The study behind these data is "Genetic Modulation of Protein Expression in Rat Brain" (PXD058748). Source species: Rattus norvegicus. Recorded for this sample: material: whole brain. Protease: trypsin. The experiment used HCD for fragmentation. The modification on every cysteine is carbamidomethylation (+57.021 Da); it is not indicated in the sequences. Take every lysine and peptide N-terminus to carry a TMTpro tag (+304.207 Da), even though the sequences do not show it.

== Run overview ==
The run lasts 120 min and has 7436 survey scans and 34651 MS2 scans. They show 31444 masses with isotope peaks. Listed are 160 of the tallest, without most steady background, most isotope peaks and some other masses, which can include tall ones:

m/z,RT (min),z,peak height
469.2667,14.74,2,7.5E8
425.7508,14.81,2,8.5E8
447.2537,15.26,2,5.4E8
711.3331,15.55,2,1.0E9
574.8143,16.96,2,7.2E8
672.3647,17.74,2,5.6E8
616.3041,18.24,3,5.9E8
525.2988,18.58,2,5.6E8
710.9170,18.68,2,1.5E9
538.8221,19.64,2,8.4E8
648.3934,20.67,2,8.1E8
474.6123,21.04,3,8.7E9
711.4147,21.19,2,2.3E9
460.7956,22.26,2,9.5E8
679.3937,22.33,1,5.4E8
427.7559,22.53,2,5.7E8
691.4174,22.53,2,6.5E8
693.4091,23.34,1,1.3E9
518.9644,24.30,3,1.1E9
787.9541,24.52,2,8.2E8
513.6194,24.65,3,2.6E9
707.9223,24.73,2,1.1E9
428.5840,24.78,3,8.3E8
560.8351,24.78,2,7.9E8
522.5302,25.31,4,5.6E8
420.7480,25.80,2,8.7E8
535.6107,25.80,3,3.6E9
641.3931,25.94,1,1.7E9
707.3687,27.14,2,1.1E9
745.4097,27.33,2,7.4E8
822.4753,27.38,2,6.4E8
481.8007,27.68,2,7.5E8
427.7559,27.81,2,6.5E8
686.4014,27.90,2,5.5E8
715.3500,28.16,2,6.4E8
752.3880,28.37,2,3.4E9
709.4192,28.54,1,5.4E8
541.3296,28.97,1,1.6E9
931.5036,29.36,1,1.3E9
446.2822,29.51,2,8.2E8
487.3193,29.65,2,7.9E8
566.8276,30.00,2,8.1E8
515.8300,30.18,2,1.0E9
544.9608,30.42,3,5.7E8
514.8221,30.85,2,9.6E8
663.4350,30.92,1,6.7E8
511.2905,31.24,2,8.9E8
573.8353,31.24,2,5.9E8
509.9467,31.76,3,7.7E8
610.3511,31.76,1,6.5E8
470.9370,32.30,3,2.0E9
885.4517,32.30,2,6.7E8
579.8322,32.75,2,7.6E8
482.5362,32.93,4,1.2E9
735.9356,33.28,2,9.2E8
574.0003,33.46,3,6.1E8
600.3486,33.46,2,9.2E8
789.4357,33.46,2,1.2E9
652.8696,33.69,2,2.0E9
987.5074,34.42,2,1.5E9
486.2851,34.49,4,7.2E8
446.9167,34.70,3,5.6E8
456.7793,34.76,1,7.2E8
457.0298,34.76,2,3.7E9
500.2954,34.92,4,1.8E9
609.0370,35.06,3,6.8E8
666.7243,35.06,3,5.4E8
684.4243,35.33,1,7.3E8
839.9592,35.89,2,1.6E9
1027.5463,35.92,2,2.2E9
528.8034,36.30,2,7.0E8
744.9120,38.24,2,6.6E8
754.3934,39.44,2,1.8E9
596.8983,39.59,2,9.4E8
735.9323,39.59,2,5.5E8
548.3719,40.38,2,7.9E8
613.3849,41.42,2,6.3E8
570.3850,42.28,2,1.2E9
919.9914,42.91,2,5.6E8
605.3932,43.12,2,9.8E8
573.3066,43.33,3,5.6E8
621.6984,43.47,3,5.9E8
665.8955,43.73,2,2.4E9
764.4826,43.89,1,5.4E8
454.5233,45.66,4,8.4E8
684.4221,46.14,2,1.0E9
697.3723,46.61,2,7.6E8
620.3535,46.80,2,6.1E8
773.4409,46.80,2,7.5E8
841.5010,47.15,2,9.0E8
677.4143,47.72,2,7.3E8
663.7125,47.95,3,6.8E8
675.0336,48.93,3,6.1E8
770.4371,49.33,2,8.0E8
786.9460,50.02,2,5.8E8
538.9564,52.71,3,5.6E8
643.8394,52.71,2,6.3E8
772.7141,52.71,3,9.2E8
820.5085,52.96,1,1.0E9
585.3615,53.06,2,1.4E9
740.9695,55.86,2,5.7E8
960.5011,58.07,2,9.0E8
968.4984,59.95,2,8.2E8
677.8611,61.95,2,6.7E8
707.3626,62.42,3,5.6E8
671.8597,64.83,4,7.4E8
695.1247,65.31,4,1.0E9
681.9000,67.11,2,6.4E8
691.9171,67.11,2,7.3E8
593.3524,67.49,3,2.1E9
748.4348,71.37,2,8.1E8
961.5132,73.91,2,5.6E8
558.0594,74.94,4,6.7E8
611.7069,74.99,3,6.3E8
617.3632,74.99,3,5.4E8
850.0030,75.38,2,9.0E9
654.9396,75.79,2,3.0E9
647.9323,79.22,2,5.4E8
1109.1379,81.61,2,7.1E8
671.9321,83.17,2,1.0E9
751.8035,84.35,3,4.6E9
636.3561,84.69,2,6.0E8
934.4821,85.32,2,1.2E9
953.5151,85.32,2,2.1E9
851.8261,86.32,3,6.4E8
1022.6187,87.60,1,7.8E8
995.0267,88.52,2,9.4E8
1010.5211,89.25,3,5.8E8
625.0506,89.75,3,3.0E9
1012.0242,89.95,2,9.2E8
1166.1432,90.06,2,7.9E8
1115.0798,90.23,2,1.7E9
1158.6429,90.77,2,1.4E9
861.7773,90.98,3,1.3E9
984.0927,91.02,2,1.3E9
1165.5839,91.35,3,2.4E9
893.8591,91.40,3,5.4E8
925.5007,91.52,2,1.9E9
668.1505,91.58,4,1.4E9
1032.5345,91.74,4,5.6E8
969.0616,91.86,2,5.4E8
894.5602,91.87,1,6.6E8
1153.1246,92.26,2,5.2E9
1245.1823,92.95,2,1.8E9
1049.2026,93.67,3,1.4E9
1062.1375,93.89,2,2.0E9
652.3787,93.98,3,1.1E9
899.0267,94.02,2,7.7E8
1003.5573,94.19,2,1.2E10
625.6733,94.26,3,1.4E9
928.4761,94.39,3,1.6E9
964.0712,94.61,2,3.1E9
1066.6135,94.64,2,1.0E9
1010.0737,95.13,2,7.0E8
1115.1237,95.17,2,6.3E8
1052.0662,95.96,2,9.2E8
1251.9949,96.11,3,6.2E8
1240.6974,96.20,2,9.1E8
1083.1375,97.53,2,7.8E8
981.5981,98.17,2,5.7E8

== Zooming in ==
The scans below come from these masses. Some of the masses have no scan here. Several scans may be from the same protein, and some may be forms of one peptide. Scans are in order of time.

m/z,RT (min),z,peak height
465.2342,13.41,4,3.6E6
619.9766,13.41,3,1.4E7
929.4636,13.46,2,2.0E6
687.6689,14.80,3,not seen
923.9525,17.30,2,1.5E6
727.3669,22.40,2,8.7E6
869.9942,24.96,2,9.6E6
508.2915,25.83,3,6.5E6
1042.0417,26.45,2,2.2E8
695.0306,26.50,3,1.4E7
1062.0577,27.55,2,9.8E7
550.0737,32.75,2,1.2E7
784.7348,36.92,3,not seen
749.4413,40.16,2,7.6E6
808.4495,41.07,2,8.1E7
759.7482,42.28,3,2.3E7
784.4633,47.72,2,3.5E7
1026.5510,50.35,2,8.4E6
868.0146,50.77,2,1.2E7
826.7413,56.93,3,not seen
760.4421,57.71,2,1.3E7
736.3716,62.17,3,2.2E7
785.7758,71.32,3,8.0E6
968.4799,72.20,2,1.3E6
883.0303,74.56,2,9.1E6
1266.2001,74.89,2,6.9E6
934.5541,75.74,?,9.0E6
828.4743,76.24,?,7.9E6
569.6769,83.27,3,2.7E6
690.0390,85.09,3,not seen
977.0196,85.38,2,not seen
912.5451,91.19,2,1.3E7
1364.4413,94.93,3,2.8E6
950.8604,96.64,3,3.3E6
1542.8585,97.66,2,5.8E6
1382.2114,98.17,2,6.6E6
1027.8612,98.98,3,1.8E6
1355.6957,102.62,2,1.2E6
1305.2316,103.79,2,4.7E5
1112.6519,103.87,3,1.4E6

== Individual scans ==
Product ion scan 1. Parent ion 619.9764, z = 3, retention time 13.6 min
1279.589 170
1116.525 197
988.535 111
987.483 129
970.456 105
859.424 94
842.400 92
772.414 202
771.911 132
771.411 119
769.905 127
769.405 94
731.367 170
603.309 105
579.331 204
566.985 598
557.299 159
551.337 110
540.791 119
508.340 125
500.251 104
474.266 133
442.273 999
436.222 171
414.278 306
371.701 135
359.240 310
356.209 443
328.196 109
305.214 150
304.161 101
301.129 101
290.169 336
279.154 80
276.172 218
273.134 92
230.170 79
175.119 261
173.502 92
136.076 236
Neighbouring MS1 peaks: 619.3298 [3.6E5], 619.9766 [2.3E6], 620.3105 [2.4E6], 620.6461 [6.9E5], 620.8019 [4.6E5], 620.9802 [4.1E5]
Peak identities: imm. Y 136.08, y1 175.12, int(HY-CO) 273.13, b2^2 290.17, int(HY) 301.13, whole tag 305.21, y3 359.24, b3^2 371.70, a1 414.28, b4^2 436.22, b1 442.27, y4 474.27, b5^2 500.25, a2 551.34, b2 579.33, y5 603.31, y6 731.37, b11^2 842.40, y7 859.42, y8-NH3 970.46, y8 987.48, y9 1116.53, y10 1279.59
ID: HHYEQQQEDLAR
How sure: 0.99
Other candidates: none
Source protein: Chromodomain-helicase-DNA-binding protein 4 (Chd4, E9PU01)

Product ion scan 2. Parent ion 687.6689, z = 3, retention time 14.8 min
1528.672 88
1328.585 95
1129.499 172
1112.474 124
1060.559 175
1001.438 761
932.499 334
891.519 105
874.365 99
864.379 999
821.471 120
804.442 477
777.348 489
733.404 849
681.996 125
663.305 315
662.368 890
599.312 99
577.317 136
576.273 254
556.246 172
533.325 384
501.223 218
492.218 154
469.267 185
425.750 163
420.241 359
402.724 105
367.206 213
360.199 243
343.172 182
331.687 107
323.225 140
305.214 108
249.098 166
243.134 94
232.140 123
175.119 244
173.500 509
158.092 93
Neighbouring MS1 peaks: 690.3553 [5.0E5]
Peak identities: y1-NH3 158.09, y1 175.12, y2 232.14, int(LE) 243.13, whole tag 305.21, y3-NH3 343.17, y3 360.20, b1 420.24, y9-H2O^2 492.22, y9^2 501.22, b2 533.33, y10-H2O^2 556.25, y5 576.27, b8^2 599.31, b3 662.37, y6 663.31, precursor-NH3^3 682.00, b4 733.40, y7 777.35, b5 804.44, y8 864.38, b6 932.50, y9 1001.44, b7 1060.56, y10-NH3 1112.47, y10 1129.50, y12 1328.59, y14 1528.67
ID: DLEAAQQHSNSSEQGR
How sure: 0.99
Other candidates: none
Source protein: CTTNBP2 N-terminal like (Cttnbp2nl, A0ABK0LXY2)

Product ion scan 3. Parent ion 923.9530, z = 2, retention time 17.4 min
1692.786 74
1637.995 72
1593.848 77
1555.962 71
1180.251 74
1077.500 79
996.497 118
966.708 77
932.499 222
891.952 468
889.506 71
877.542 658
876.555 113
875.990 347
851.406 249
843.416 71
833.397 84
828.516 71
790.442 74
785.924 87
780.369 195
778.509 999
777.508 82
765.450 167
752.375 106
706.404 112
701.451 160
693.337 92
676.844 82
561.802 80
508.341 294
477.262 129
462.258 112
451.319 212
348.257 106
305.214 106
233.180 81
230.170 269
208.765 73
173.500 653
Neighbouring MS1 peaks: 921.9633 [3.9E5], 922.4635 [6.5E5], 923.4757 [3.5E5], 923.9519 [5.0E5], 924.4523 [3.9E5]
Peak identities: whole tag 305.21, y1 451.32, b2 477.26, y2 508.34, b4 693.34, y4-CH4SO 706.40, a5 752.38, b5 780.37, b6-H2O 833.40, b6 851.41, precursor-CH4SO^2 891.95, y6-CH4SO 932.50, y6 996.50, b8 1077.50
ID: GDSESAPEM[Oxidation]DGK
How sure: 0.99
Other candidates: none
Source protein: TP53-binding protein 1 (Tp53bp1, F1M842)

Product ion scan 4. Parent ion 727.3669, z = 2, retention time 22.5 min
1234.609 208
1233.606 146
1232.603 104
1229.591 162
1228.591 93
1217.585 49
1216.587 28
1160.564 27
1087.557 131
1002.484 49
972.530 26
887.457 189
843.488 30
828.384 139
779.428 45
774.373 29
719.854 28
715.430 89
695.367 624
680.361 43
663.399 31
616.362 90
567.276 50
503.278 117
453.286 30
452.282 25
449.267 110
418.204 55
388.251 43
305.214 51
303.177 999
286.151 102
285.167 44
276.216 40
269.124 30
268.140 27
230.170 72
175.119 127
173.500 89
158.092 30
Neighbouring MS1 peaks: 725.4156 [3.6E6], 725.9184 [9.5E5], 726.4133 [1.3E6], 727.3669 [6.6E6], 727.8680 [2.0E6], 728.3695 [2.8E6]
Peak identities: y1-NH3 158.09, y1 175.12, y2-H2O 285.17, y2-NH3 286.15, y2 303.18, whole tag 305.21, y3 418.20, b2-CH4SO 503.28, b2 567.28, b3-CH4SO 616.36, b3 680.36, precursor-CH4SO^2 695.37, b4-CH4SO 715.43, y6 774.37, b4 779.43, b5-CH4SO 843.49, y7 887.46, b6-CH4SO 972.53, y8 1002.48, b7-CH4SO 1087.56
ID: M[Oxidation]DLVQEDQR
How sure: 0.99
Other candidates: none
Source protein: Ras-related GTP-binding protein A (Rraga, Q63486) (or a close relative)

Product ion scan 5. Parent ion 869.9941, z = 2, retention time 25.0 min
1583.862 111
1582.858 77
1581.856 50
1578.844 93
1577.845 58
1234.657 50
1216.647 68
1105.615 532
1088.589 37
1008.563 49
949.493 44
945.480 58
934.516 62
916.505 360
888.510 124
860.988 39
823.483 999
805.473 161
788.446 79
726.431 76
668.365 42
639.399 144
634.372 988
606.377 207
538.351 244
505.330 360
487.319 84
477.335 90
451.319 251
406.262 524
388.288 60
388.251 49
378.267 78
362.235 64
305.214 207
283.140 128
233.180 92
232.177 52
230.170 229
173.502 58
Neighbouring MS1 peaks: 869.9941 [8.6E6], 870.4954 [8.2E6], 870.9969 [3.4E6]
Peak identities: int(PGQ) 283.14, whole tag 305.21, a1 378.27, b1 406.26, y1 451.32, a2 477.34, b2-H2O 487.32, b2 505.33, y2 538.35, a3 606.38, b3 634.37, y3 639.40, y4 726.43, b5 788.45, y5-H2O 805.47, y5 823.48, precursor-H2O^2 860.99, a6 888.51, b6 916.51, y6-NH3 934.52, y7 1008.56, y8-NH3 1088.59, y8 1105.62, y9-H2O 1216.65, y9 1234.66
ID: TVEPGQPSTSK
How sure: 0.99
Other candidates: none
Source protein: Apoptosis, caspase activation inhibitor (Predicted), isoform CRA_a (Aven, A6HP55)

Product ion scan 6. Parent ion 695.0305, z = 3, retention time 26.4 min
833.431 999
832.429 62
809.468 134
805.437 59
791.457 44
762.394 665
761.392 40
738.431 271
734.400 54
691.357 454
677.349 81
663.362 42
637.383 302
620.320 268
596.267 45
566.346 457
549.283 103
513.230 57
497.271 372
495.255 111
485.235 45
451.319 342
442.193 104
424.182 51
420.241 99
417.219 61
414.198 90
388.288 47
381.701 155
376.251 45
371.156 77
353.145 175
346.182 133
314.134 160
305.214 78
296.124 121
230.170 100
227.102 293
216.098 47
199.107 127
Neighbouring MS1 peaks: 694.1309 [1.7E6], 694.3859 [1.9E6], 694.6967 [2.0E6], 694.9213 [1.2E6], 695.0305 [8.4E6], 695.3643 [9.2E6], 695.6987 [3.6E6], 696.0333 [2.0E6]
Peak identities: int(PE-CO) 199.11, int(SGA) 216.10, int(PE) 227.10, int(PES-H2O) 296.12, whole tag 305.21, int(PES) 314.13, int(PESG) 371.16, b1 420.24, int(PESGA) 442.19, y1 451.32, int(PESGAA) 513.23, b2 549.28, y2 566.35, b3 620.32, y3 637.38, a4 663.36, b4 691.36, a5 734.40, y4 738.43, b5 762.39, y5-H2O 791.46, a6 805.44, y5 809.47, y15^2 832.43, b6 833.43
ID: DEAAAAPESGAATADK
How sure: 0.99
Other candidates: none
Source protein: a variant or close relative of Myristoylated alanine-rich C-kinase substrate (Marcks, P30009)

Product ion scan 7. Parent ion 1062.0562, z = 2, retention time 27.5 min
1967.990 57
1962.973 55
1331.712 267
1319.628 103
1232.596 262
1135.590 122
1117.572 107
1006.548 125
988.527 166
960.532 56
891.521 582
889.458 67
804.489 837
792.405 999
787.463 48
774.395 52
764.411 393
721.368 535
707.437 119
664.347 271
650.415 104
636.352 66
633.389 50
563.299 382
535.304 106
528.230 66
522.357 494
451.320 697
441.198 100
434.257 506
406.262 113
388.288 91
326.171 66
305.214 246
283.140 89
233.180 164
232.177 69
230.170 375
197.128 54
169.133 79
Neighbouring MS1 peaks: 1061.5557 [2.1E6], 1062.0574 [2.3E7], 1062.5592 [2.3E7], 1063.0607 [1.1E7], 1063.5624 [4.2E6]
Peak identities: int(PV-CO) 169.13, int(PV) 197.13, int(PGQ) 283.14, whole tag 305.21, int(PVE) 326.17, a1 406.26, b1 434.26, int(PVED) 441.20, y1 451.32, y2 522.36, int(PVEDS) 528.23, a2 535.30, b2 563.30, y3-NH3 633.39, a3 636.35, y3 650.42, b3 664.35, y4 707.44, b4 721.37, a5 764.41, b5-H2O 774.40, y5-NH3 787.46, b5 792.41, y5 804.49, b6 889.46, y6 891.52, a7 960.53, b7 988.53, y7 1006.55, b8 1117.57, y8 1135.59, b9 1232.60, b10 1319.63, y10 1331.71
ID: EETGAPVEDSPGQAK
How sure: 0.99
Other candidates: none
Source protein: Secretogranin-1 (Chgb, O35314)

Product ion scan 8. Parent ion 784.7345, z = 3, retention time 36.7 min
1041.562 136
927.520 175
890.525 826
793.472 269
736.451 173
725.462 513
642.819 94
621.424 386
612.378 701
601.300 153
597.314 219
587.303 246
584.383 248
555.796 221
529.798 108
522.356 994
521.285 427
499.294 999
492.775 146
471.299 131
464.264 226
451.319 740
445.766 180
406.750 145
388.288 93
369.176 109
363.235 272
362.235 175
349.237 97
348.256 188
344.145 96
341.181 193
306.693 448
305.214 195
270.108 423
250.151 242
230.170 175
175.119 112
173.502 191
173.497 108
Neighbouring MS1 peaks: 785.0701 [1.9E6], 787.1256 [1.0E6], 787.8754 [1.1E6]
Peak identities: b2^2 250.15, int(PGD) 270.11, whole tag 305.21, b3^2 306.69, b1 362.24, b4^2 363.24, int(PGDV) 369.18, b5^2 406.75, y6^2 445.77, y1 451.32, b6^2 464.26, a2 471.30, b7^2 492.78, b2 499.29, b8^2 521.29, y2 522.36, a3 584.38, b9^2 601.30, b3 612.38, y3 621.42, b10-H2O^2 642.82, b4 725.46, y4 736.45, y5 793.47, y6 890.53, b6 927.52, b8 1041.56
ID: GHIISDGGCTCPGDVAK
How sure: 0.99
Other candidates: none
Source protein: a variant or close relative of GMP reductase (Gmpr2, A0A0G2JX25)

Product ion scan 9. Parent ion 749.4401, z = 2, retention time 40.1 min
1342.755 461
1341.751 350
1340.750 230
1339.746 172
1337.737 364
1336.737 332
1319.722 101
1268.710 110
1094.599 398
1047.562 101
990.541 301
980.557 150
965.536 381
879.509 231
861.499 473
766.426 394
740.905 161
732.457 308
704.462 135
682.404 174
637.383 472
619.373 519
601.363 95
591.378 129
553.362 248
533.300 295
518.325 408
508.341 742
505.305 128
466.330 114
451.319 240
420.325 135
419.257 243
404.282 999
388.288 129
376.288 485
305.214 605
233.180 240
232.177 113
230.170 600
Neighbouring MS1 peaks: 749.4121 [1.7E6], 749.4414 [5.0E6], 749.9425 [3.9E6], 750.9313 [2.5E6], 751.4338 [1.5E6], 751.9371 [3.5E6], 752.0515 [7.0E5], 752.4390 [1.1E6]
Peak identities: whole tag 305.21, a1 376.29, b1 404.28, y1 451.32, y2 508.34, b2 518.33, a3 591.38, b3-H2O 601.36, b3 619.37, y3 637.38, a4 704.46, b4 732.46, y4 766.43, b5 861.50, y5 879.51, y6 980.56, b6 990.54, b7 1047.56, y7 1094.60
ID: VNTLEEGK
How sure: 0.99
Other candidates: none
Source protein: Neuronal pentraxin-1 (Nptx1, P47971)

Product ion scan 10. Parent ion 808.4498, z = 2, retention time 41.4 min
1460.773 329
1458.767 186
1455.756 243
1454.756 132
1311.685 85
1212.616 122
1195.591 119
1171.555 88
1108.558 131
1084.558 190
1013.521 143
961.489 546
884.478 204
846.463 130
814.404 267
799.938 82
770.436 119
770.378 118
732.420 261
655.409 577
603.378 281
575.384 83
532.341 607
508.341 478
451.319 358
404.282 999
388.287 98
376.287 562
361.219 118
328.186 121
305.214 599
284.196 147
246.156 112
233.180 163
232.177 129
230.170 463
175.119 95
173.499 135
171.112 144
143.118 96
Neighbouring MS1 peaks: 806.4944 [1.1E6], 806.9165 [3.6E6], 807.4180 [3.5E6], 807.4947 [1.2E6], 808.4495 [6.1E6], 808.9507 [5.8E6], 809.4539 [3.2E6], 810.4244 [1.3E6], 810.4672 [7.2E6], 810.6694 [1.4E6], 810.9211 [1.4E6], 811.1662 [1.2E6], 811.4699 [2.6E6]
Peak identities: whole tag 305.21, a1 376.29, b1 404.28, y1 451.32, y2 508.34, b2 532.34, a3 575.38, b3 603.38, y3 655.41, b4 732.42, y4 770.44, precursor-NH3^2 799.94, b5 846.46, y5 884.48, b6 961.49, y6 1013.52, y7 1084.56, b7 1108.56, y8-NH3 1195.59, y8 1212.62
ID: VQAENDFGK
How sure: 0.99
Other candidates: none
Source protein: Neurofascin (Nfasc, P97685)

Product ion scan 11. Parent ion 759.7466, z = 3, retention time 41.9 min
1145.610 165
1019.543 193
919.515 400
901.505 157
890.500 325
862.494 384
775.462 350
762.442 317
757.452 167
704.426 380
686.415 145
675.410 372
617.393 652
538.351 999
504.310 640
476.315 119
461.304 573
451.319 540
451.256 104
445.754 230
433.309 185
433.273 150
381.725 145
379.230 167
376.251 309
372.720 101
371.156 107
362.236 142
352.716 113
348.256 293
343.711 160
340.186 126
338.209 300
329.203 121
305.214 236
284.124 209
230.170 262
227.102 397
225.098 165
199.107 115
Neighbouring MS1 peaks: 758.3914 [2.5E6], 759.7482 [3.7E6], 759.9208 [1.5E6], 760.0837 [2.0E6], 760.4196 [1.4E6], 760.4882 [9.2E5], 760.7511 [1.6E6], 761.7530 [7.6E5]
Peak identities: int(PE-CO) 199.11, int(SH) 225.10, int(PE) 227.10, int(GPE) 284.12, whole tag 305.21, y3-H2O^2 329.20, y3^2 338.21, int(PEL) 340.19, a1 348.26, int(SGPE) 371.16, y4-H2O^2 372.72, b1 376.25, y4^2 381.73, b2 433.27, y1-H2O 433.31, y6^2 445.75, y1 451.32, a3 476.32, b3 504.31, y2 538.35, b4 617.39, y3 675.41, b5-H2O 686.42, b5 704.43, b6-H2O 757.45, y4 762.44, b6 775.46, b7 862.49, y6 890.50, b8-H2O 901.51, b8 919.52, y7 1019.54, b10 1145.61
ID: AGAISASGPELEGASHSK
How sure: 0.99
Other candidates: none
Source protein: AHNAK nucleoprotein (Ahnak, A0ABK0LFP9)

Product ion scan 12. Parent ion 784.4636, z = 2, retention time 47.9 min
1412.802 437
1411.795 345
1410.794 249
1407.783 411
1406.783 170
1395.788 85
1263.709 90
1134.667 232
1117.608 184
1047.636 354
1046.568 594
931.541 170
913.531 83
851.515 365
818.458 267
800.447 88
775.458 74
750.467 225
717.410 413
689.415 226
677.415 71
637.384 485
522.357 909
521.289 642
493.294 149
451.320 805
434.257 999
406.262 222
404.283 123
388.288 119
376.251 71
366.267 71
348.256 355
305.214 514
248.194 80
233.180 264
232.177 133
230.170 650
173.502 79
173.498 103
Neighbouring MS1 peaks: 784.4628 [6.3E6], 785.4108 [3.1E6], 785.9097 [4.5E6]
Peak identities: whole tag 305.21, a1 406.26, b1 434.26, y1 451.32, a2 493.29, b2 521.29, y2 522.36, y3 637.38, a4 689.42, b4 717.41, y4 750.47, precursor-H2O^2 775.46, b5-H2O 800.45, b5 818.46, y5 851.52, b6-H2O 913.53, b6 931.54, b7 1046.57, y7 1047.64, b8 1117.61, y8 1134.67
ID: ESPVTLDAK
How sure: 0.99
Other candidates: none
Source protein: TP53-binding protein 1 (Tp53bp1, F1M842)

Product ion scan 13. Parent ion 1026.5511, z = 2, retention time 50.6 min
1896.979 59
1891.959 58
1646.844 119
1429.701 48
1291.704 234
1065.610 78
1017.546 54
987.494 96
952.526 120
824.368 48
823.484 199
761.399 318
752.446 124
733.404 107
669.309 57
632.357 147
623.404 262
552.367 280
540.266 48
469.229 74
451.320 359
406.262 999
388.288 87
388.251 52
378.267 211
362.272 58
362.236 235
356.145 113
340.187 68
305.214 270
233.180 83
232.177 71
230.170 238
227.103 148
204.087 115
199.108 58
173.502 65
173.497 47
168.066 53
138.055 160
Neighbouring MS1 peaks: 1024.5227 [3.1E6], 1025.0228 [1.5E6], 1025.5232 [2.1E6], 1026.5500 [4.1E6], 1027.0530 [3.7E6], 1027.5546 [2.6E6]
Peak identities: int(PE-CO) 199.11, int(PE) 227.10, whole tag 305.21, int(PEL) 340.19, int(PEE) 356.15, a1 378.27, b1 406.26, y1 451.32, int(EPEL) 469.23, int(PELEA) 540.27, y2 552.37, y3 623.40, b3 632.36, int(PELEAE) 669.31, a4 733.40, y4 752.45, b4 761.40, y5 823.48, y6 952.53, b6 987.49, precursor-H2O^2 1017.55, y7 1065.61, y9 1291.70, b10 1429.70, y12 1646.84
ID: TPEEPELEAEATK
How sure: 0.99
Other candidates: none
Source protein: Nucleolar protein 3 (Nol3, Q62881)

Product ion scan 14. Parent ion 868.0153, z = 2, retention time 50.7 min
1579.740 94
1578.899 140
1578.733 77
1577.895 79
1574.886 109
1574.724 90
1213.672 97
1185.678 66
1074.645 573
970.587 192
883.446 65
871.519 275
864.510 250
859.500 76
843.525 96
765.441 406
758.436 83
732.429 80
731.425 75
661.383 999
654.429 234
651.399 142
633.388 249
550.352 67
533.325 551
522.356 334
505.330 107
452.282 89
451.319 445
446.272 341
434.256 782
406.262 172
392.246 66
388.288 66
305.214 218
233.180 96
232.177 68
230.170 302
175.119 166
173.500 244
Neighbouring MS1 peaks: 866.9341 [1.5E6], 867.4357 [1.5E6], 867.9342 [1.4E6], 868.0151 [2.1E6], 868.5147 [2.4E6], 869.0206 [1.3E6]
Peak identities: whole tag 305.21, a1 406.26, b1 434.26, y1 451.32, a2 505.33, y2 522.36, b2 533.33, a3 633.39, y3 651.40, b3 661.38, b4 758.44, y4 765.44, a5 843.53, precursor-NH3^2 859.50, y5 864.51, b5 871.52, b6 970.59, y7 1074.65, y8-NH3 1185.68, b8 1213.67
ID: EVQPLVNEAK
How sure: 0.99
Other candidates: none
Source protein: Cytoplasmic dynein 2 heavy chain 1 (Dync2h1, Q9JJ79)

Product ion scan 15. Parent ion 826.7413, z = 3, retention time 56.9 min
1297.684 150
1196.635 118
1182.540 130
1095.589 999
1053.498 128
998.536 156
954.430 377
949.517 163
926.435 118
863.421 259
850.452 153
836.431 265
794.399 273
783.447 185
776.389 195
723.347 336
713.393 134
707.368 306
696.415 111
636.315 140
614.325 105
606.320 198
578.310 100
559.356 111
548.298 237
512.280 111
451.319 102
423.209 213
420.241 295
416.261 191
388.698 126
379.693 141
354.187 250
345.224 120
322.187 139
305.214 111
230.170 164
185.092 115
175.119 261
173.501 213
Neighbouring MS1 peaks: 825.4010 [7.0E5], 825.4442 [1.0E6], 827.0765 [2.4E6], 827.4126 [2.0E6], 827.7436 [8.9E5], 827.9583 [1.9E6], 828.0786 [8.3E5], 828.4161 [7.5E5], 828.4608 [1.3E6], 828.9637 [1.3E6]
Peak identities: y1 175.12, whole tag 305.21, y3 416.26, y5-CH4SO 614.33, b3 636.32, y6-CH4SO 713.39, b4 723.35, b5 836.43, y7-CH4SO 850.45, b6 949.52
ID: SEDSILENGTDVHVM[Oxidation]DLQR
How sure: 0.90
Other candidates: none
Source protein: LRR binding FLII interacting protein 1 (Lrrfip1, A0A8I6A6Y5)

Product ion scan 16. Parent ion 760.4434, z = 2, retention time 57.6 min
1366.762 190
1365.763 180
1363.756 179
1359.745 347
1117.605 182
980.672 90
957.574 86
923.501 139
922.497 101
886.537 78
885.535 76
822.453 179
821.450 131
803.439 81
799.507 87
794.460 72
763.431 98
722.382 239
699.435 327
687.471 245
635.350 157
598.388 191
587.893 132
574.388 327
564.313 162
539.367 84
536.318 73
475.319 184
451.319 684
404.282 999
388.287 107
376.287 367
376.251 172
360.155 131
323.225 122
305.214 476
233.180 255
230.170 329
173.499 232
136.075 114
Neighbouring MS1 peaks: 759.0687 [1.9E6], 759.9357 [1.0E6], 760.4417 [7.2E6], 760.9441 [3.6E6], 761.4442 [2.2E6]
Peak identities: whole tag 305.21, a1 376.29, b1 404.28, y1 451.32, a2 536.32, b2 564.31, y2 598.39, b3 635.35, y3 699.44, b4 722.38, b5-H2O 803.44, b5 821.45, y5 885.54, y5 13C 886.54, b6 922.50
ID: VCASVTFK
How sure: 0.99
Other candidates: none
Source protein: Exportin-2 (Cse1l, A0ABK0L107)

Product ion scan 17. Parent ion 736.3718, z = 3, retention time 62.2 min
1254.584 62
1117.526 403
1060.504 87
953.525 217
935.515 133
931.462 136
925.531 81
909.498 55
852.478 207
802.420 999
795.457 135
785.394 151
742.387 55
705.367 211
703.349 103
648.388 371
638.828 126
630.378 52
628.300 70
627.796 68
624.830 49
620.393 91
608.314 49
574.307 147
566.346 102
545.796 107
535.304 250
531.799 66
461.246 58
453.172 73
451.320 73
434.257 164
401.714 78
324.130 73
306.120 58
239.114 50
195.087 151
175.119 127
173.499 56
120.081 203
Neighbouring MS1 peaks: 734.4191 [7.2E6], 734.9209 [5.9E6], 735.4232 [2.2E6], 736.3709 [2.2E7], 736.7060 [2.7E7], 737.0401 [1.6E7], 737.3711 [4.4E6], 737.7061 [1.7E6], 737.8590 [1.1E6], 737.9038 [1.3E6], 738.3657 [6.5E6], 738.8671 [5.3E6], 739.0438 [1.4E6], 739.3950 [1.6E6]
Peak identities: imm. F 120.08, y1 175.12, int(HG) 195.09, int(TH) 239.11, int(HGE-H2O) 306.12, int(HGE) 324.13, y7^2 401.71, b1 434.26, int(HGEE) 453.17, y4 461.25, b2 535.30, b7^2 545.80, b8^2 574.31, y5 608.31, a3 620.39, y11^2 627.80, y11^2 13C 628.30, b3-H2O 630.38, b9^2 638.83, b3 648.39, b10^2 703.35, y6 705.37, y7-NH3 785.39, b4 795.46, y7 802.42, b5 852.48, a6 925.53, y8 931.46, b6-H2O 935.52, b6 953.53, y9 1060.50, y10 1117.53, y11 1254.58
ID: ETLFGTHGEEPPFTNAR
How sure: 0.99
Other candidates: none
Source protein: Tissue factor (F3, P42533)

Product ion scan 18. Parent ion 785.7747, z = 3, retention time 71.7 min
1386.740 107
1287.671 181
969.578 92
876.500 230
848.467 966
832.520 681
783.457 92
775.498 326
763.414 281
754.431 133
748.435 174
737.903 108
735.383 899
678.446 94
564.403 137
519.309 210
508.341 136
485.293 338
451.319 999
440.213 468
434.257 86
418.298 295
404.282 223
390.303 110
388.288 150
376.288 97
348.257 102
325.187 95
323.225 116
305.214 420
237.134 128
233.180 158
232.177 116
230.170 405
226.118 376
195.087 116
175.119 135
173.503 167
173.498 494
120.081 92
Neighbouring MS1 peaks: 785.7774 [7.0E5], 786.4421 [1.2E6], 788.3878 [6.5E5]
Peak identities: int(HG) 195.09, int(PQ) 226.12, int(VH) 237.13, whole tag 305.21, int(PQV) 325.19, a1 376.29, b1 404.28, int(PQVD) 440.21, y1 451.32, y6^2 485.29, b2 519.31, y2 564.40, y3 678.45, b4 735.38, y11^2 754.43, y4 775.50, y5 832.52, b5 848.47, y6 969.58, b9 1287.67, b10 1386.74
ID: VDTDIPQVDVHGPNLK
How sure: 0.99
Other candidates: none
Source protein: AHNAK nucleoprotein (Ahnak, A0ABK0LFP9)

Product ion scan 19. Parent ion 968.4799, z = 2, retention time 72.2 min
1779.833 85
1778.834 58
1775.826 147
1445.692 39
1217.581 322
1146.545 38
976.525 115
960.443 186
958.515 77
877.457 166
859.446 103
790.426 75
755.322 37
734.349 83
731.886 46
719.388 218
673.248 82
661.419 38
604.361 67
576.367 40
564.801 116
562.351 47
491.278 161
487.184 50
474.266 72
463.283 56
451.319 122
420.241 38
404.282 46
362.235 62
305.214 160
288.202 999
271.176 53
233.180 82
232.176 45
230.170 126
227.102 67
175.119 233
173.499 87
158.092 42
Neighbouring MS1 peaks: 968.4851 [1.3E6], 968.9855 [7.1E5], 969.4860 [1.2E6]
Peak identities: y1-NH3 158.09, y1 175.12, int(PE) 227.10, y2-NH3 271.18, y2 288.20, whole tag 305.21, b1 362.24, a2 463.28, y4 474.27, int(PEME) 487.18, b2 491.28, a3 576.37, b3 604.36, int(PEMEAD) 673.25, b4 719.39, y6 734.35, b5 790.43, b6-H2O 859.45, b6 877.46, b7-H2O 958.52, y8 960.44, b7 976.53, y10 1146.55, y11 1217.58, y13 1445.69
ID: GEIDASVPEMEADLR
How sure: 0.90
Other candidates: none
Source protein: AHNAK nucleoprotein (Ahnak, A0ABK0LFP9)

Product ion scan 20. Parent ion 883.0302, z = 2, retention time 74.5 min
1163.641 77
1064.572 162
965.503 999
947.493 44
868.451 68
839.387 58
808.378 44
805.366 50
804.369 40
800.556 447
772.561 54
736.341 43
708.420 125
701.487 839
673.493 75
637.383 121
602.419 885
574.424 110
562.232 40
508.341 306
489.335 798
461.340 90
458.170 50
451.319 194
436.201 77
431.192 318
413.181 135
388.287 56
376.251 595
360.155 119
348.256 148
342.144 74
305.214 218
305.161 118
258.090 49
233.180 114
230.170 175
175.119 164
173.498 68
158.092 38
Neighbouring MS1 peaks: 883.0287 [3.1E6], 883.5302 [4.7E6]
Peak identities: int(PC) 258.09, whole tag 305.21, a1 348.26, b1 376.25, y1 451.32, int(PCAE) 458.17, a2 461.34, b2 489.34, y2 508.34, a3 574.42, b3 602.42, y3 637.38, a4 673.49, b4 701.49, y4 708.42, a5 772.56, b5 800.56, y5 868.45, y6-H2O 947.49, y6 965.50, y7 1064.57, y8 1163.64
ID: ALIVVPCAEGK
How sure: 0.99
Other candidates: none
Source protein: Splicing regulatory glutamine/lysine-rich protein 1 (Srek1, A6I5E3)

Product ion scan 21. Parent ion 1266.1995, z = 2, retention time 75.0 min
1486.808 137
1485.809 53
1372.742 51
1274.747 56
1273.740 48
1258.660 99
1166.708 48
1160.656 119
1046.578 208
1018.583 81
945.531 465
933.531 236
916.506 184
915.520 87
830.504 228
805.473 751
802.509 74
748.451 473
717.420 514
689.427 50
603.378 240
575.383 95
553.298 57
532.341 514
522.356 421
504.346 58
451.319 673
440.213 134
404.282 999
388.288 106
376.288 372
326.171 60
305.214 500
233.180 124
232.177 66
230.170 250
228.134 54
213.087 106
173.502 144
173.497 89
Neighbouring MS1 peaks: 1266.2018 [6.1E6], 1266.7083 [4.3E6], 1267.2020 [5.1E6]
Peak identities: int(PD) 213.09, int(NL) 228.13, whole tag 305.21, int(PDI) 326.17, a1 376.29, b1 404.28, int(PDIN) 440.21, y1 451.32, a2 504.35, y2 522.36, b2 532.34, int(PDINI) 553.30, a3 575.38, b3 603.38, a4 689.43, b4 717.42, y4 748.45, a5 802.51, y5 805.47, b5 830.50, y6-H2O 915.52, y6-NH3 916.51, y6 933.53, b6 945.53, a7 1018.58, b7 1046.58, y8 1160.66, b9 1258.66, y9 1273.74, y9 13C 1274.75
ID: VQANLDTPDINIQGPEAK
How sure: 0.99
Other candidates: none
Source protein: AHNAK nucleoprotein (Ahnak, A0ABK0LFP9)

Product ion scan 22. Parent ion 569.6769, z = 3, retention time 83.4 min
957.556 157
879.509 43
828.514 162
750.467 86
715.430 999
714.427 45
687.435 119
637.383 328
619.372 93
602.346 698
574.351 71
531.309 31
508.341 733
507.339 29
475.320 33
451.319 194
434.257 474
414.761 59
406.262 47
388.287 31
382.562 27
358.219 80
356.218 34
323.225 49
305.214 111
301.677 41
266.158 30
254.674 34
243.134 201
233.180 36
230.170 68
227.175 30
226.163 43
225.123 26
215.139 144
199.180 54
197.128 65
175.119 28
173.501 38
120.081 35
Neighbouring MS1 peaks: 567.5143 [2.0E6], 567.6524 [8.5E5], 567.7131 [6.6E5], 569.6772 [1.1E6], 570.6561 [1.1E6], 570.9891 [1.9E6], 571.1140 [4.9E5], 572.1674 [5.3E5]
Peak identities: int(LL-CO) 199.18, int(LE-CO) 215.14, int(LE-H2O) 225.12, y1^2 226.16, int(LL) 227.18, int(LE) 243.13, y2^2 254.67, whole tag 305.21, int(LLE) 356.22, a1 406.26, b1 434.26, y1 451.32, y2 508.34, b2 531.31, a3 574.35, b3 602.35, y3-H2O 619.37, y3 637.38, a4 687.44, b4 715.43, y4 750.47, b5 828.51, y5 879.51, b6 957.56
ID: EPALLELEGK
How sure: 0.99
Other candidates: none
Source protein: Adenylyl cyclase-associated protein 1 (Cap1, Q08163)

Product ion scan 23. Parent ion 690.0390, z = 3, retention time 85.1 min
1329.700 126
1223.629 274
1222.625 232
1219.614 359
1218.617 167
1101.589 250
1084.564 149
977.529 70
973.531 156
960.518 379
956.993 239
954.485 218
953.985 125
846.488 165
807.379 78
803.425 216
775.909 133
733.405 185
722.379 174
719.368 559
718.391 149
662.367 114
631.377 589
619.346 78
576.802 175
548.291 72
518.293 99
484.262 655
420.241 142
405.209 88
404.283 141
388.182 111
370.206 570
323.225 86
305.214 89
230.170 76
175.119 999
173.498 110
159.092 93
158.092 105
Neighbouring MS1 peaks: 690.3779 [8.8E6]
Peak identities: y1-NH3 158.09, y1 175.12, whole tag 305.21, b3^2 370.21, y3-NH3 388.18, y3 405.21, b5^2 484.26, y4 518.29, b6^2 548.29, b7^2 576.80, y5 631.38, b10^2 719.37, b3-NH3 722.38, b11^2 775.91, y7 803.43, y9 973.53, y10-NH3 1084.56, y10 1101.59, y12 1329.70
ID: RYDLDQGLGDLLTER
How sure: 0.99
Other candidates: none
Source protein: E3 ubiquitin protein ligase (Rnf20, D3ZYQ9)
Apparently also in the isolation window: DLEALMLDR (2+, m/z 690.38): b3 662.37, y6 718.39, b4 733.41, b5 846.49, y8 960.52, b6 977.53

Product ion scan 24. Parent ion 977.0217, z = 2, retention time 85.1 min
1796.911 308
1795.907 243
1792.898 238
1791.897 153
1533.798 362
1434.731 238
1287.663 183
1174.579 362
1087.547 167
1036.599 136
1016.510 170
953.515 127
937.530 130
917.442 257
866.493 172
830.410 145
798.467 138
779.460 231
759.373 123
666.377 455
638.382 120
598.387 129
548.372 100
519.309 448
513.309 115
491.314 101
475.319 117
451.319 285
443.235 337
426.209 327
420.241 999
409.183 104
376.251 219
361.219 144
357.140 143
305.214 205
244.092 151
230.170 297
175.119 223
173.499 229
Peak identities: y1 175.12, whole tag 305.21, b1 420.24, y4-NH3 426.21, y4 443.24, a2 491.31, b2 519.31, a3 638.38, b3 666.38, y8 759.37, b4 779.46, y9 830.41, b5 866.49, y10 917.44, b6 937.53, y11 1016.51, b7 1036.60, y12 1087.55, y13 1174.58, y14 1287.66, y15 1434.73, y16 1533.80
ID: DVFLSAVSAAASSPGNR
How sure: 0.99
Other candidates: none
Source protein: Tudor domain-containing protein 7 (Tdrd7, Q9R1R4)

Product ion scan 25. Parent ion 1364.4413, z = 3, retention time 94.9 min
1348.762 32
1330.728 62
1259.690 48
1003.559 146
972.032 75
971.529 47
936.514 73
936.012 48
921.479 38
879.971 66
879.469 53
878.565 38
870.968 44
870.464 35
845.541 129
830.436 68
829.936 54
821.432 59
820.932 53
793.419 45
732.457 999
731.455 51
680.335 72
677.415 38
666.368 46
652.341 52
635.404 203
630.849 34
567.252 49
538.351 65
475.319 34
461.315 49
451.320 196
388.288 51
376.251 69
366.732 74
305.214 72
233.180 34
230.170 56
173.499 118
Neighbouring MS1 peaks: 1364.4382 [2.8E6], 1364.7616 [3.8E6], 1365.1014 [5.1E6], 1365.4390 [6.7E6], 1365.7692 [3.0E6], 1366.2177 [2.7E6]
Peak identities: whole tag 305.21, y4^2 366.73, y1 451.32, b1 461.32, y2 538.35, y3 635.40, y4 732.46, b14-H2O^2 820.93, b14-H2O^2 13C 821.43, b14^2 829.94, b14^2 13C 830.44, y5 845.54, b15-H2O^2 870.46, b15-H2O^2 13C 870.97, b15^2 879.47, b15^2 13C 879.97, b16^2 936.01, b16^2 13C 936.51, b17^2 971.53, b17^2 13C 972.03, b9 1259.69, b10 1330.73
ID: RPESVGSLEAPGSSVIAAPPSGGGNILQTLVLPPSK
How sure: 0.90
Other candidates: none
Source protein: Protein capicua homolog (Cic, A0A8I6APH0)

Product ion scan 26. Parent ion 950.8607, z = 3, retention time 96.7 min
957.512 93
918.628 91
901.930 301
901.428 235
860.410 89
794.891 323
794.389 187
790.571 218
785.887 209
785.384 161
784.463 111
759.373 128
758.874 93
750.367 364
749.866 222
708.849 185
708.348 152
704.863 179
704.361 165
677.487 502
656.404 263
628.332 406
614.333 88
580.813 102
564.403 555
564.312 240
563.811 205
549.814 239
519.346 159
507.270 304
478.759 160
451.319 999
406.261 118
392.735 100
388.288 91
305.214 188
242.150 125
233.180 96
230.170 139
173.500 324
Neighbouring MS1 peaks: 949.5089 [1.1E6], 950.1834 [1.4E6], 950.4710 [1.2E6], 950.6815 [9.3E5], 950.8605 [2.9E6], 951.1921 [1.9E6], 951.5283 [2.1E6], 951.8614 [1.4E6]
Peak identities: int(IQ) 242.15, whole tag 305.21, b4^2 392.74, b1 406.26, y1 451.32, b6^2 478.76, b7^2 507.27, b2 519.35, b8^2 563.81, b8^2 13C 564.31, y2 564.40, b9^2 628.33, b3 656.40, y3 677.49, b10^2 708.35, b10^2 13C 708.85, b11-H2O^2 749.87, b11-H2O^2 13C 750.37, b11^2 758.87, b11^2 13C 759.37, b4 784.46, b12-H2O^2 785.38, b12-H2O^2 13C 785.89, y4 790.57, b12^2 794.39, b12^2 13C 794.89, b14-H2O^2 901.43, b14-H2O^2 13C 901.93, y5 918.63
ID: TLHQGDGLECTAMTIQILLK
How sure: 0.99
Other candidates: none
Source protein: Coatomer subunit epsilon (Cope, A6KA59)

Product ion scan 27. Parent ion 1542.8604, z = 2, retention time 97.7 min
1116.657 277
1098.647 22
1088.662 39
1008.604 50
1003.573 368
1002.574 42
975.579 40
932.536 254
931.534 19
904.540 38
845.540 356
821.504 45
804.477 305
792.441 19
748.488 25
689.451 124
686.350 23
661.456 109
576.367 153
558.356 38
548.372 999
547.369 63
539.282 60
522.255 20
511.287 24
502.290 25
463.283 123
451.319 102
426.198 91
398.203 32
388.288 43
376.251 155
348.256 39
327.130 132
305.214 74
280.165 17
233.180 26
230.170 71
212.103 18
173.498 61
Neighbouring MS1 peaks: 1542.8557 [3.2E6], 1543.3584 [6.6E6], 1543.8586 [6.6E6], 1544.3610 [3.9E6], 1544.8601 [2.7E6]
Peak identities: int(PN) 212.10, whole tag 305.21, int(PND) 327.13, a1 348.26, b1 376.25, int(PNDV) 426.20, y1 451.32, b2 463.28, int(PNDVL) 539.28, y2 548.37, b3-H2O 558.36, b3 576.37, y3 661.46, int(PNDVLF) 686.35, b4 689.45, y4 748.49, b5 804.48, y5 845.54, a6 904.54, b6 932.54, a7 975.58, b7 1003.57, y6 1008.60, a8 1088.66, b8-H2O 1098.65, b8 1116.66
ID: ASLLDQALPNDVLFSSTYPSLPK
How sure: 0.99
Other candidates: none
Source protein: Signal-induced proliferation-associated 1 like 1 (Sipa1l1, F1LS65)

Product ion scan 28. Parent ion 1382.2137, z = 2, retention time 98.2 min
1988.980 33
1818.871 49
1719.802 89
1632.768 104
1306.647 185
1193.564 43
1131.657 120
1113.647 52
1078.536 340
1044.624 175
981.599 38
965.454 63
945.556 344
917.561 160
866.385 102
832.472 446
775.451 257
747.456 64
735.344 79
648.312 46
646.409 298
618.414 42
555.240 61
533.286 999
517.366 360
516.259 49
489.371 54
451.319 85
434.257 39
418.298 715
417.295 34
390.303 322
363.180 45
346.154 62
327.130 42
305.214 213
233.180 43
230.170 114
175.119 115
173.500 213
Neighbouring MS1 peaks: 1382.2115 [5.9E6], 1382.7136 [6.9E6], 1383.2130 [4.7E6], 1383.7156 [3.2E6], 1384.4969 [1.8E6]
Peak identities: y1 175.12, whole tag 305.21, int(PND) 327.13, y3-NH3 346.15, y3 363.18, a1 390.30, b1 418.30, a2 489.37, y5-NH3 516.26, b2 517.37, y5 533.29, int(PNDLD) 555.24, a3 618.41, b3 646.41, y6 648.31, y7 735.34, a4 747.46, b4 775.45, b5 832.47, y8 866.39, a6 917.56, b6 945.56, y9 965.45, b7 1044.62, y10 1078.54, b8-H2O 1113.65, b8 1131.66, y11 1193.56, y12 1306.65, y15 1632.77, y16 1719.80, y17 1818.87, y19 1988.98
ID: LVEEGIVSPNDLDLVMSDGLGMR
How sure: 0.99
Other candidates: none
Source protein: Lambda-crystallin homolog (Cryl1, Q811X6)

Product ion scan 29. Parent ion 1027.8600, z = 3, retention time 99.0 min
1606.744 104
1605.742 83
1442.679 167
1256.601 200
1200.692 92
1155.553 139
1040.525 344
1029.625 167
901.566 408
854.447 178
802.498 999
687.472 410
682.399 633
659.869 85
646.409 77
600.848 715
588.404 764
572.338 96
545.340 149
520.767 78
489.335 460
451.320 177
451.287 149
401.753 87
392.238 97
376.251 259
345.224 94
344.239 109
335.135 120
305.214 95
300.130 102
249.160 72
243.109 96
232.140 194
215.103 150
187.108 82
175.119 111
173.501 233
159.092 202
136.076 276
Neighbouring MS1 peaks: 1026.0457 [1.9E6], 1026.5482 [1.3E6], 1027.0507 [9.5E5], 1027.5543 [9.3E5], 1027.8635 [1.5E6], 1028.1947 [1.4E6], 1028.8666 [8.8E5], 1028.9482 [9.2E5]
Peak identities: imm. Y 136.08, imm. W 159.09, y1 175.12, int(VD-CO) 187.11, int(VD) 215.10, y2 232.14, int(QN) 243.11, int(QNG) 300.13, whole tag 305.21, int(NGY) 335.14, y3 345.22, b1 376.25, b2 489.34, y9^2 520.77, y5 545.34, b3 588.40, y6 682.40, b4 687.47, b5 802.50, y8 854.45, b6 901.57, b7 1029.63, y9 1040.53, y10 1155.55, b9 1200.69, y11 1256.60, y12 1442.68, y13 1605.74, y13 13C 1606.74
ID: ALVVDVQNGYLYWTDWGDHSLIGR
How sure: 0.99
Other candidates: none
Source protein: Prolow-density lipoprotein receptor-related protein 1 (Lrp1, G3V928)

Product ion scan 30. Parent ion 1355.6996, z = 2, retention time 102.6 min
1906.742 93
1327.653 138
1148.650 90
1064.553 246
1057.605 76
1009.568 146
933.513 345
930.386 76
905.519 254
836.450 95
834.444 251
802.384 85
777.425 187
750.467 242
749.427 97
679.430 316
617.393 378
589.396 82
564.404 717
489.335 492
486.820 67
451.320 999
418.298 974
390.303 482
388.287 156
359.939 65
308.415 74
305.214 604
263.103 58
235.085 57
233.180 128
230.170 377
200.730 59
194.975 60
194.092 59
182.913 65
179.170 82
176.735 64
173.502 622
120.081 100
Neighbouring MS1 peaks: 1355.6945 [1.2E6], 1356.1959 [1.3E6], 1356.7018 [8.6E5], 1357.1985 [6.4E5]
Peak identities: imm. F 120.08, int(FD) 263.10, whole tag 305.21, a1 390.30, b1 418.30, y1 451.32, b2 489.34, y2 564.40, a3 589.40, b3 617.39, y3 679.43, a4 749.43, y4 750.47, b4 777.43, b5 834.44, a6 905.52, b6 933.51, y6 1009.57, b7 1064.55
ID: LAQCGVMFDFLDCVADLK
How sure: 0.99
Other candidates: none
Source protein: Serine/threonine-protein phosphatase 2A 56 kDa regulatory subunit beta isoform (Ppp2r5b, Q80W83)

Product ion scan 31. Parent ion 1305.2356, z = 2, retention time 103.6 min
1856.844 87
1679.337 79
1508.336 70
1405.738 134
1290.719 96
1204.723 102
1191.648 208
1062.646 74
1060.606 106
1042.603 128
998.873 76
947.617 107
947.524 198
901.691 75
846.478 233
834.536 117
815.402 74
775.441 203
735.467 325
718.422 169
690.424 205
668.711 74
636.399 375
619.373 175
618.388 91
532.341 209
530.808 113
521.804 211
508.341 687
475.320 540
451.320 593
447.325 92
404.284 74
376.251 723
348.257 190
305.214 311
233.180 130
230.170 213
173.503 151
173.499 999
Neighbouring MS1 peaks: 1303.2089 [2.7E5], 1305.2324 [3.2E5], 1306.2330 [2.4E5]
Peak identities: whole tag 305.21, a1 348.26, b1 376.25, a2 447.33, y1 451.32, b2 475.32, y2 508.34, b3 532.34, y3-H2O 618.39, y3-NH3 619.37, y3 636.40, a4 690.42, b4 718.42, y4 735.47, b5 775.44, y5 834.54, b6 846.48, b7 947.52, y6 947.62, b8-H2O 1042.60, b8 1060.61, y7 1062.65, b9 1191.65, y9 1204.72, b10 1290.72, b11 1405.74
ID: AVGWGATIMVDAADLVVQGK
How sure: 0.99
Other candidates: none
Source protein: Huntingtin interacting protein 1 (Hip1, A0ABK0LGQ7)

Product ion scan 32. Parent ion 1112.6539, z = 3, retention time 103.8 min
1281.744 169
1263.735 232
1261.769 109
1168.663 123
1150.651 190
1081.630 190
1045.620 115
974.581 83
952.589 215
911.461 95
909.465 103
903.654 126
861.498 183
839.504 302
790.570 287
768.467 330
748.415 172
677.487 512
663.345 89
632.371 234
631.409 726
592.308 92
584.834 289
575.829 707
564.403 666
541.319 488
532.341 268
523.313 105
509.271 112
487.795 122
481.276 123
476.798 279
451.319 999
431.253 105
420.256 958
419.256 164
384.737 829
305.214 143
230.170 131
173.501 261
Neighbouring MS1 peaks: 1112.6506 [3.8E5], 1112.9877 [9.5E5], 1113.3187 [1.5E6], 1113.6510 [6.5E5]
Peak identities: whole tag 305.21, b4^2 384.74, b1 419.26, b5^2 420.26, y1 451.32, b6^2 476.80, int(PGSGPL) 509.27, b2 532.34, b7^2 541.32, y2 564.40, b8-H2O^2 575.83, b8^2 584.83, b3 631.41, b9-H2O^2 632.37, y3 677.49, b4 768.47, y4 790.57, b5 839.50, y5 903.65, b6 952.59, b7 1081.63, b8-H2O 1150.65, b8 1168.66, y8 1261.77, b9-H2O 1263.74, b9 1281.74
ID: NLVHAIESLPGSGPLTALDQDLLLLK
How sure: 0.99
Other candidates: none
Source protein: Oxysterol-binding protein (Osbpl10, F1LWM8)

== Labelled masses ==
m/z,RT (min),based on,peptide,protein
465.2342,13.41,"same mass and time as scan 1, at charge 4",HHYEQQQEDLAR,Chd4
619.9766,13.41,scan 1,HHYEQQQEDLAR,Chd4
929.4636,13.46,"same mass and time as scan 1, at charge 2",HHYEQQQEDLAR,Chd4
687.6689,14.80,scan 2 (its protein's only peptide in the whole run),DLEAAQQHSNSSEQGR,Cttnbp2nl (rests on one peptide)
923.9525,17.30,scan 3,GDSESAPEM[Oxidation]DGK,Tp53bp1
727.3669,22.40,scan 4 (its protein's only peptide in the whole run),M[Oxidation]DLVQEDQR,Rraga (or a close relative) (rests on one peptide)
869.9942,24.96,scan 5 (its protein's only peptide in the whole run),TVEPGQPSTSK,Aven (rests on one peptide)
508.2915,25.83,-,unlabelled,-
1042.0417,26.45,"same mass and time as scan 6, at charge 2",DEAAAAPESGAATADK,a variant or close relative of Marcks
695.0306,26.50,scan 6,DEAAAAPESGAATADK,a variant or close relative of Marcks
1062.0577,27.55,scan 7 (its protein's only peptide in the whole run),EETGAPVEDSPGQAK,Chgb (rests on one peptide)
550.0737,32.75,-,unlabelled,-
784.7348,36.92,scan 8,GHIISDGGCTCPGDVAK,a variant or close relative of Gmpr2
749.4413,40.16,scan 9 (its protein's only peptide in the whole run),VNTLEEGK,Nptx1 (rests on one peptide)
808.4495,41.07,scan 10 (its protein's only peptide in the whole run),VQAENDFGK,Nfasc (rests on one peptide)
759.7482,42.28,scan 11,AGAISASGPELEGASHSK,Ahnak
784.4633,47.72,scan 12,ESPVTLDAK,Tp53bp1
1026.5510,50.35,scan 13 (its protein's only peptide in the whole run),TPEEPELEAEATK,Nol3 (rests on one peptide)
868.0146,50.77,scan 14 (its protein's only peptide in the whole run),EVQPLVNEAK,Dync2h1 (rests on one peptide)
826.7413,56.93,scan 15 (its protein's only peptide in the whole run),SEDSILENGTDVHVM[Oxidation]DLQR,Lrrfip1 (rests on one peptide)
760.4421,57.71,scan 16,VCASVTFK,Cse1l
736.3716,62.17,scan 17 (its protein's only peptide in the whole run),ETLFGTHGEEPPFTNAR,F3 (rests on one peptide)
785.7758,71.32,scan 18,VDTDIPQVDVHGPNLK,Ahnak
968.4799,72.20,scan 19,GEIDASVPEMEADLR,Ahnak
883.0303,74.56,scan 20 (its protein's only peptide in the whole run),ALIVVPCAEGK,Srek1 (rests on one peptide)
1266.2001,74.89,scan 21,VQANLDTPDINIQGPEAK,Ahnak
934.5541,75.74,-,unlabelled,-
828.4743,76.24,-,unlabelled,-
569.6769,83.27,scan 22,EPALLELEGK,Cap1
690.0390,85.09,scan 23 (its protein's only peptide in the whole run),RYDLDQGLGDLLTER,Rnf20 (rests on one peptide)
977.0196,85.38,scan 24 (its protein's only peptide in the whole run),DVFLSAVSAAASSPGNR,Tdrd7 (rests on one peptide)
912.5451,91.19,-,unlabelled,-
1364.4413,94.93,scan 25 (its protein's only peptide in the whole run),RPESVGSLEAPGSSVIAAPPSGGGNILQTLVLPPSK,Cic (rests on one peptide)
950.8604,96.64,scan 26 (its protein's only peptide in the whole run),TLHQGDGLECTAMTIQILLK,Cope (rests on one peptide)
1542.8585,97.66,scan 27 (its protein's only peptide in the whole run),ASLLDQALPNDVLFSSTYPSLPK,Sipa1l1 (rests on one peptide)
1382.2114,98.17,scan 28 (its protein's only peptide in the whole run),LVEEGIVSPNDLDLVMSDGLGMR,Cryl1 (rests on one peptide)
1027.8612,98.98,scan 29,ALVVDVQNGYLYWTDWGDHSLIGR,Lrp1
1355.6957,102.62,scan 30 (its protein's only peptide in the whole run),LAQCGVMFDFLDCVADLK,Ppp2r5b (rests on one peptide)
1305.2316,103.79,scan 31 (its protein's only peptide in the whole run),AVGWGATIMVDAADLVVQGK,Hip1 (rests on one peptide)
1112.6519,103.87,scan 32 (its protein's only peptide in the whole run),NLVHAIESLPGSGPLTALDQDLLLLK,Osbpl10 (rests on one peptide)

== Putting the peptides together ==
- Scans 3 and 12: 2 peptides of TP53-binding protein 1 (Tp53bp1, F1M842). These scans cover residues 859-867 and 972-983 of its 1972 residues.
- Scans 11, 18, 19 and 21: 4 peptides of AHNAK nucleoprotein (Ahnak, A0ABK0LFP9). These scans cover residues 263-280, 763-778, 1939-1953 and 4966-4983 of its 5678 residues.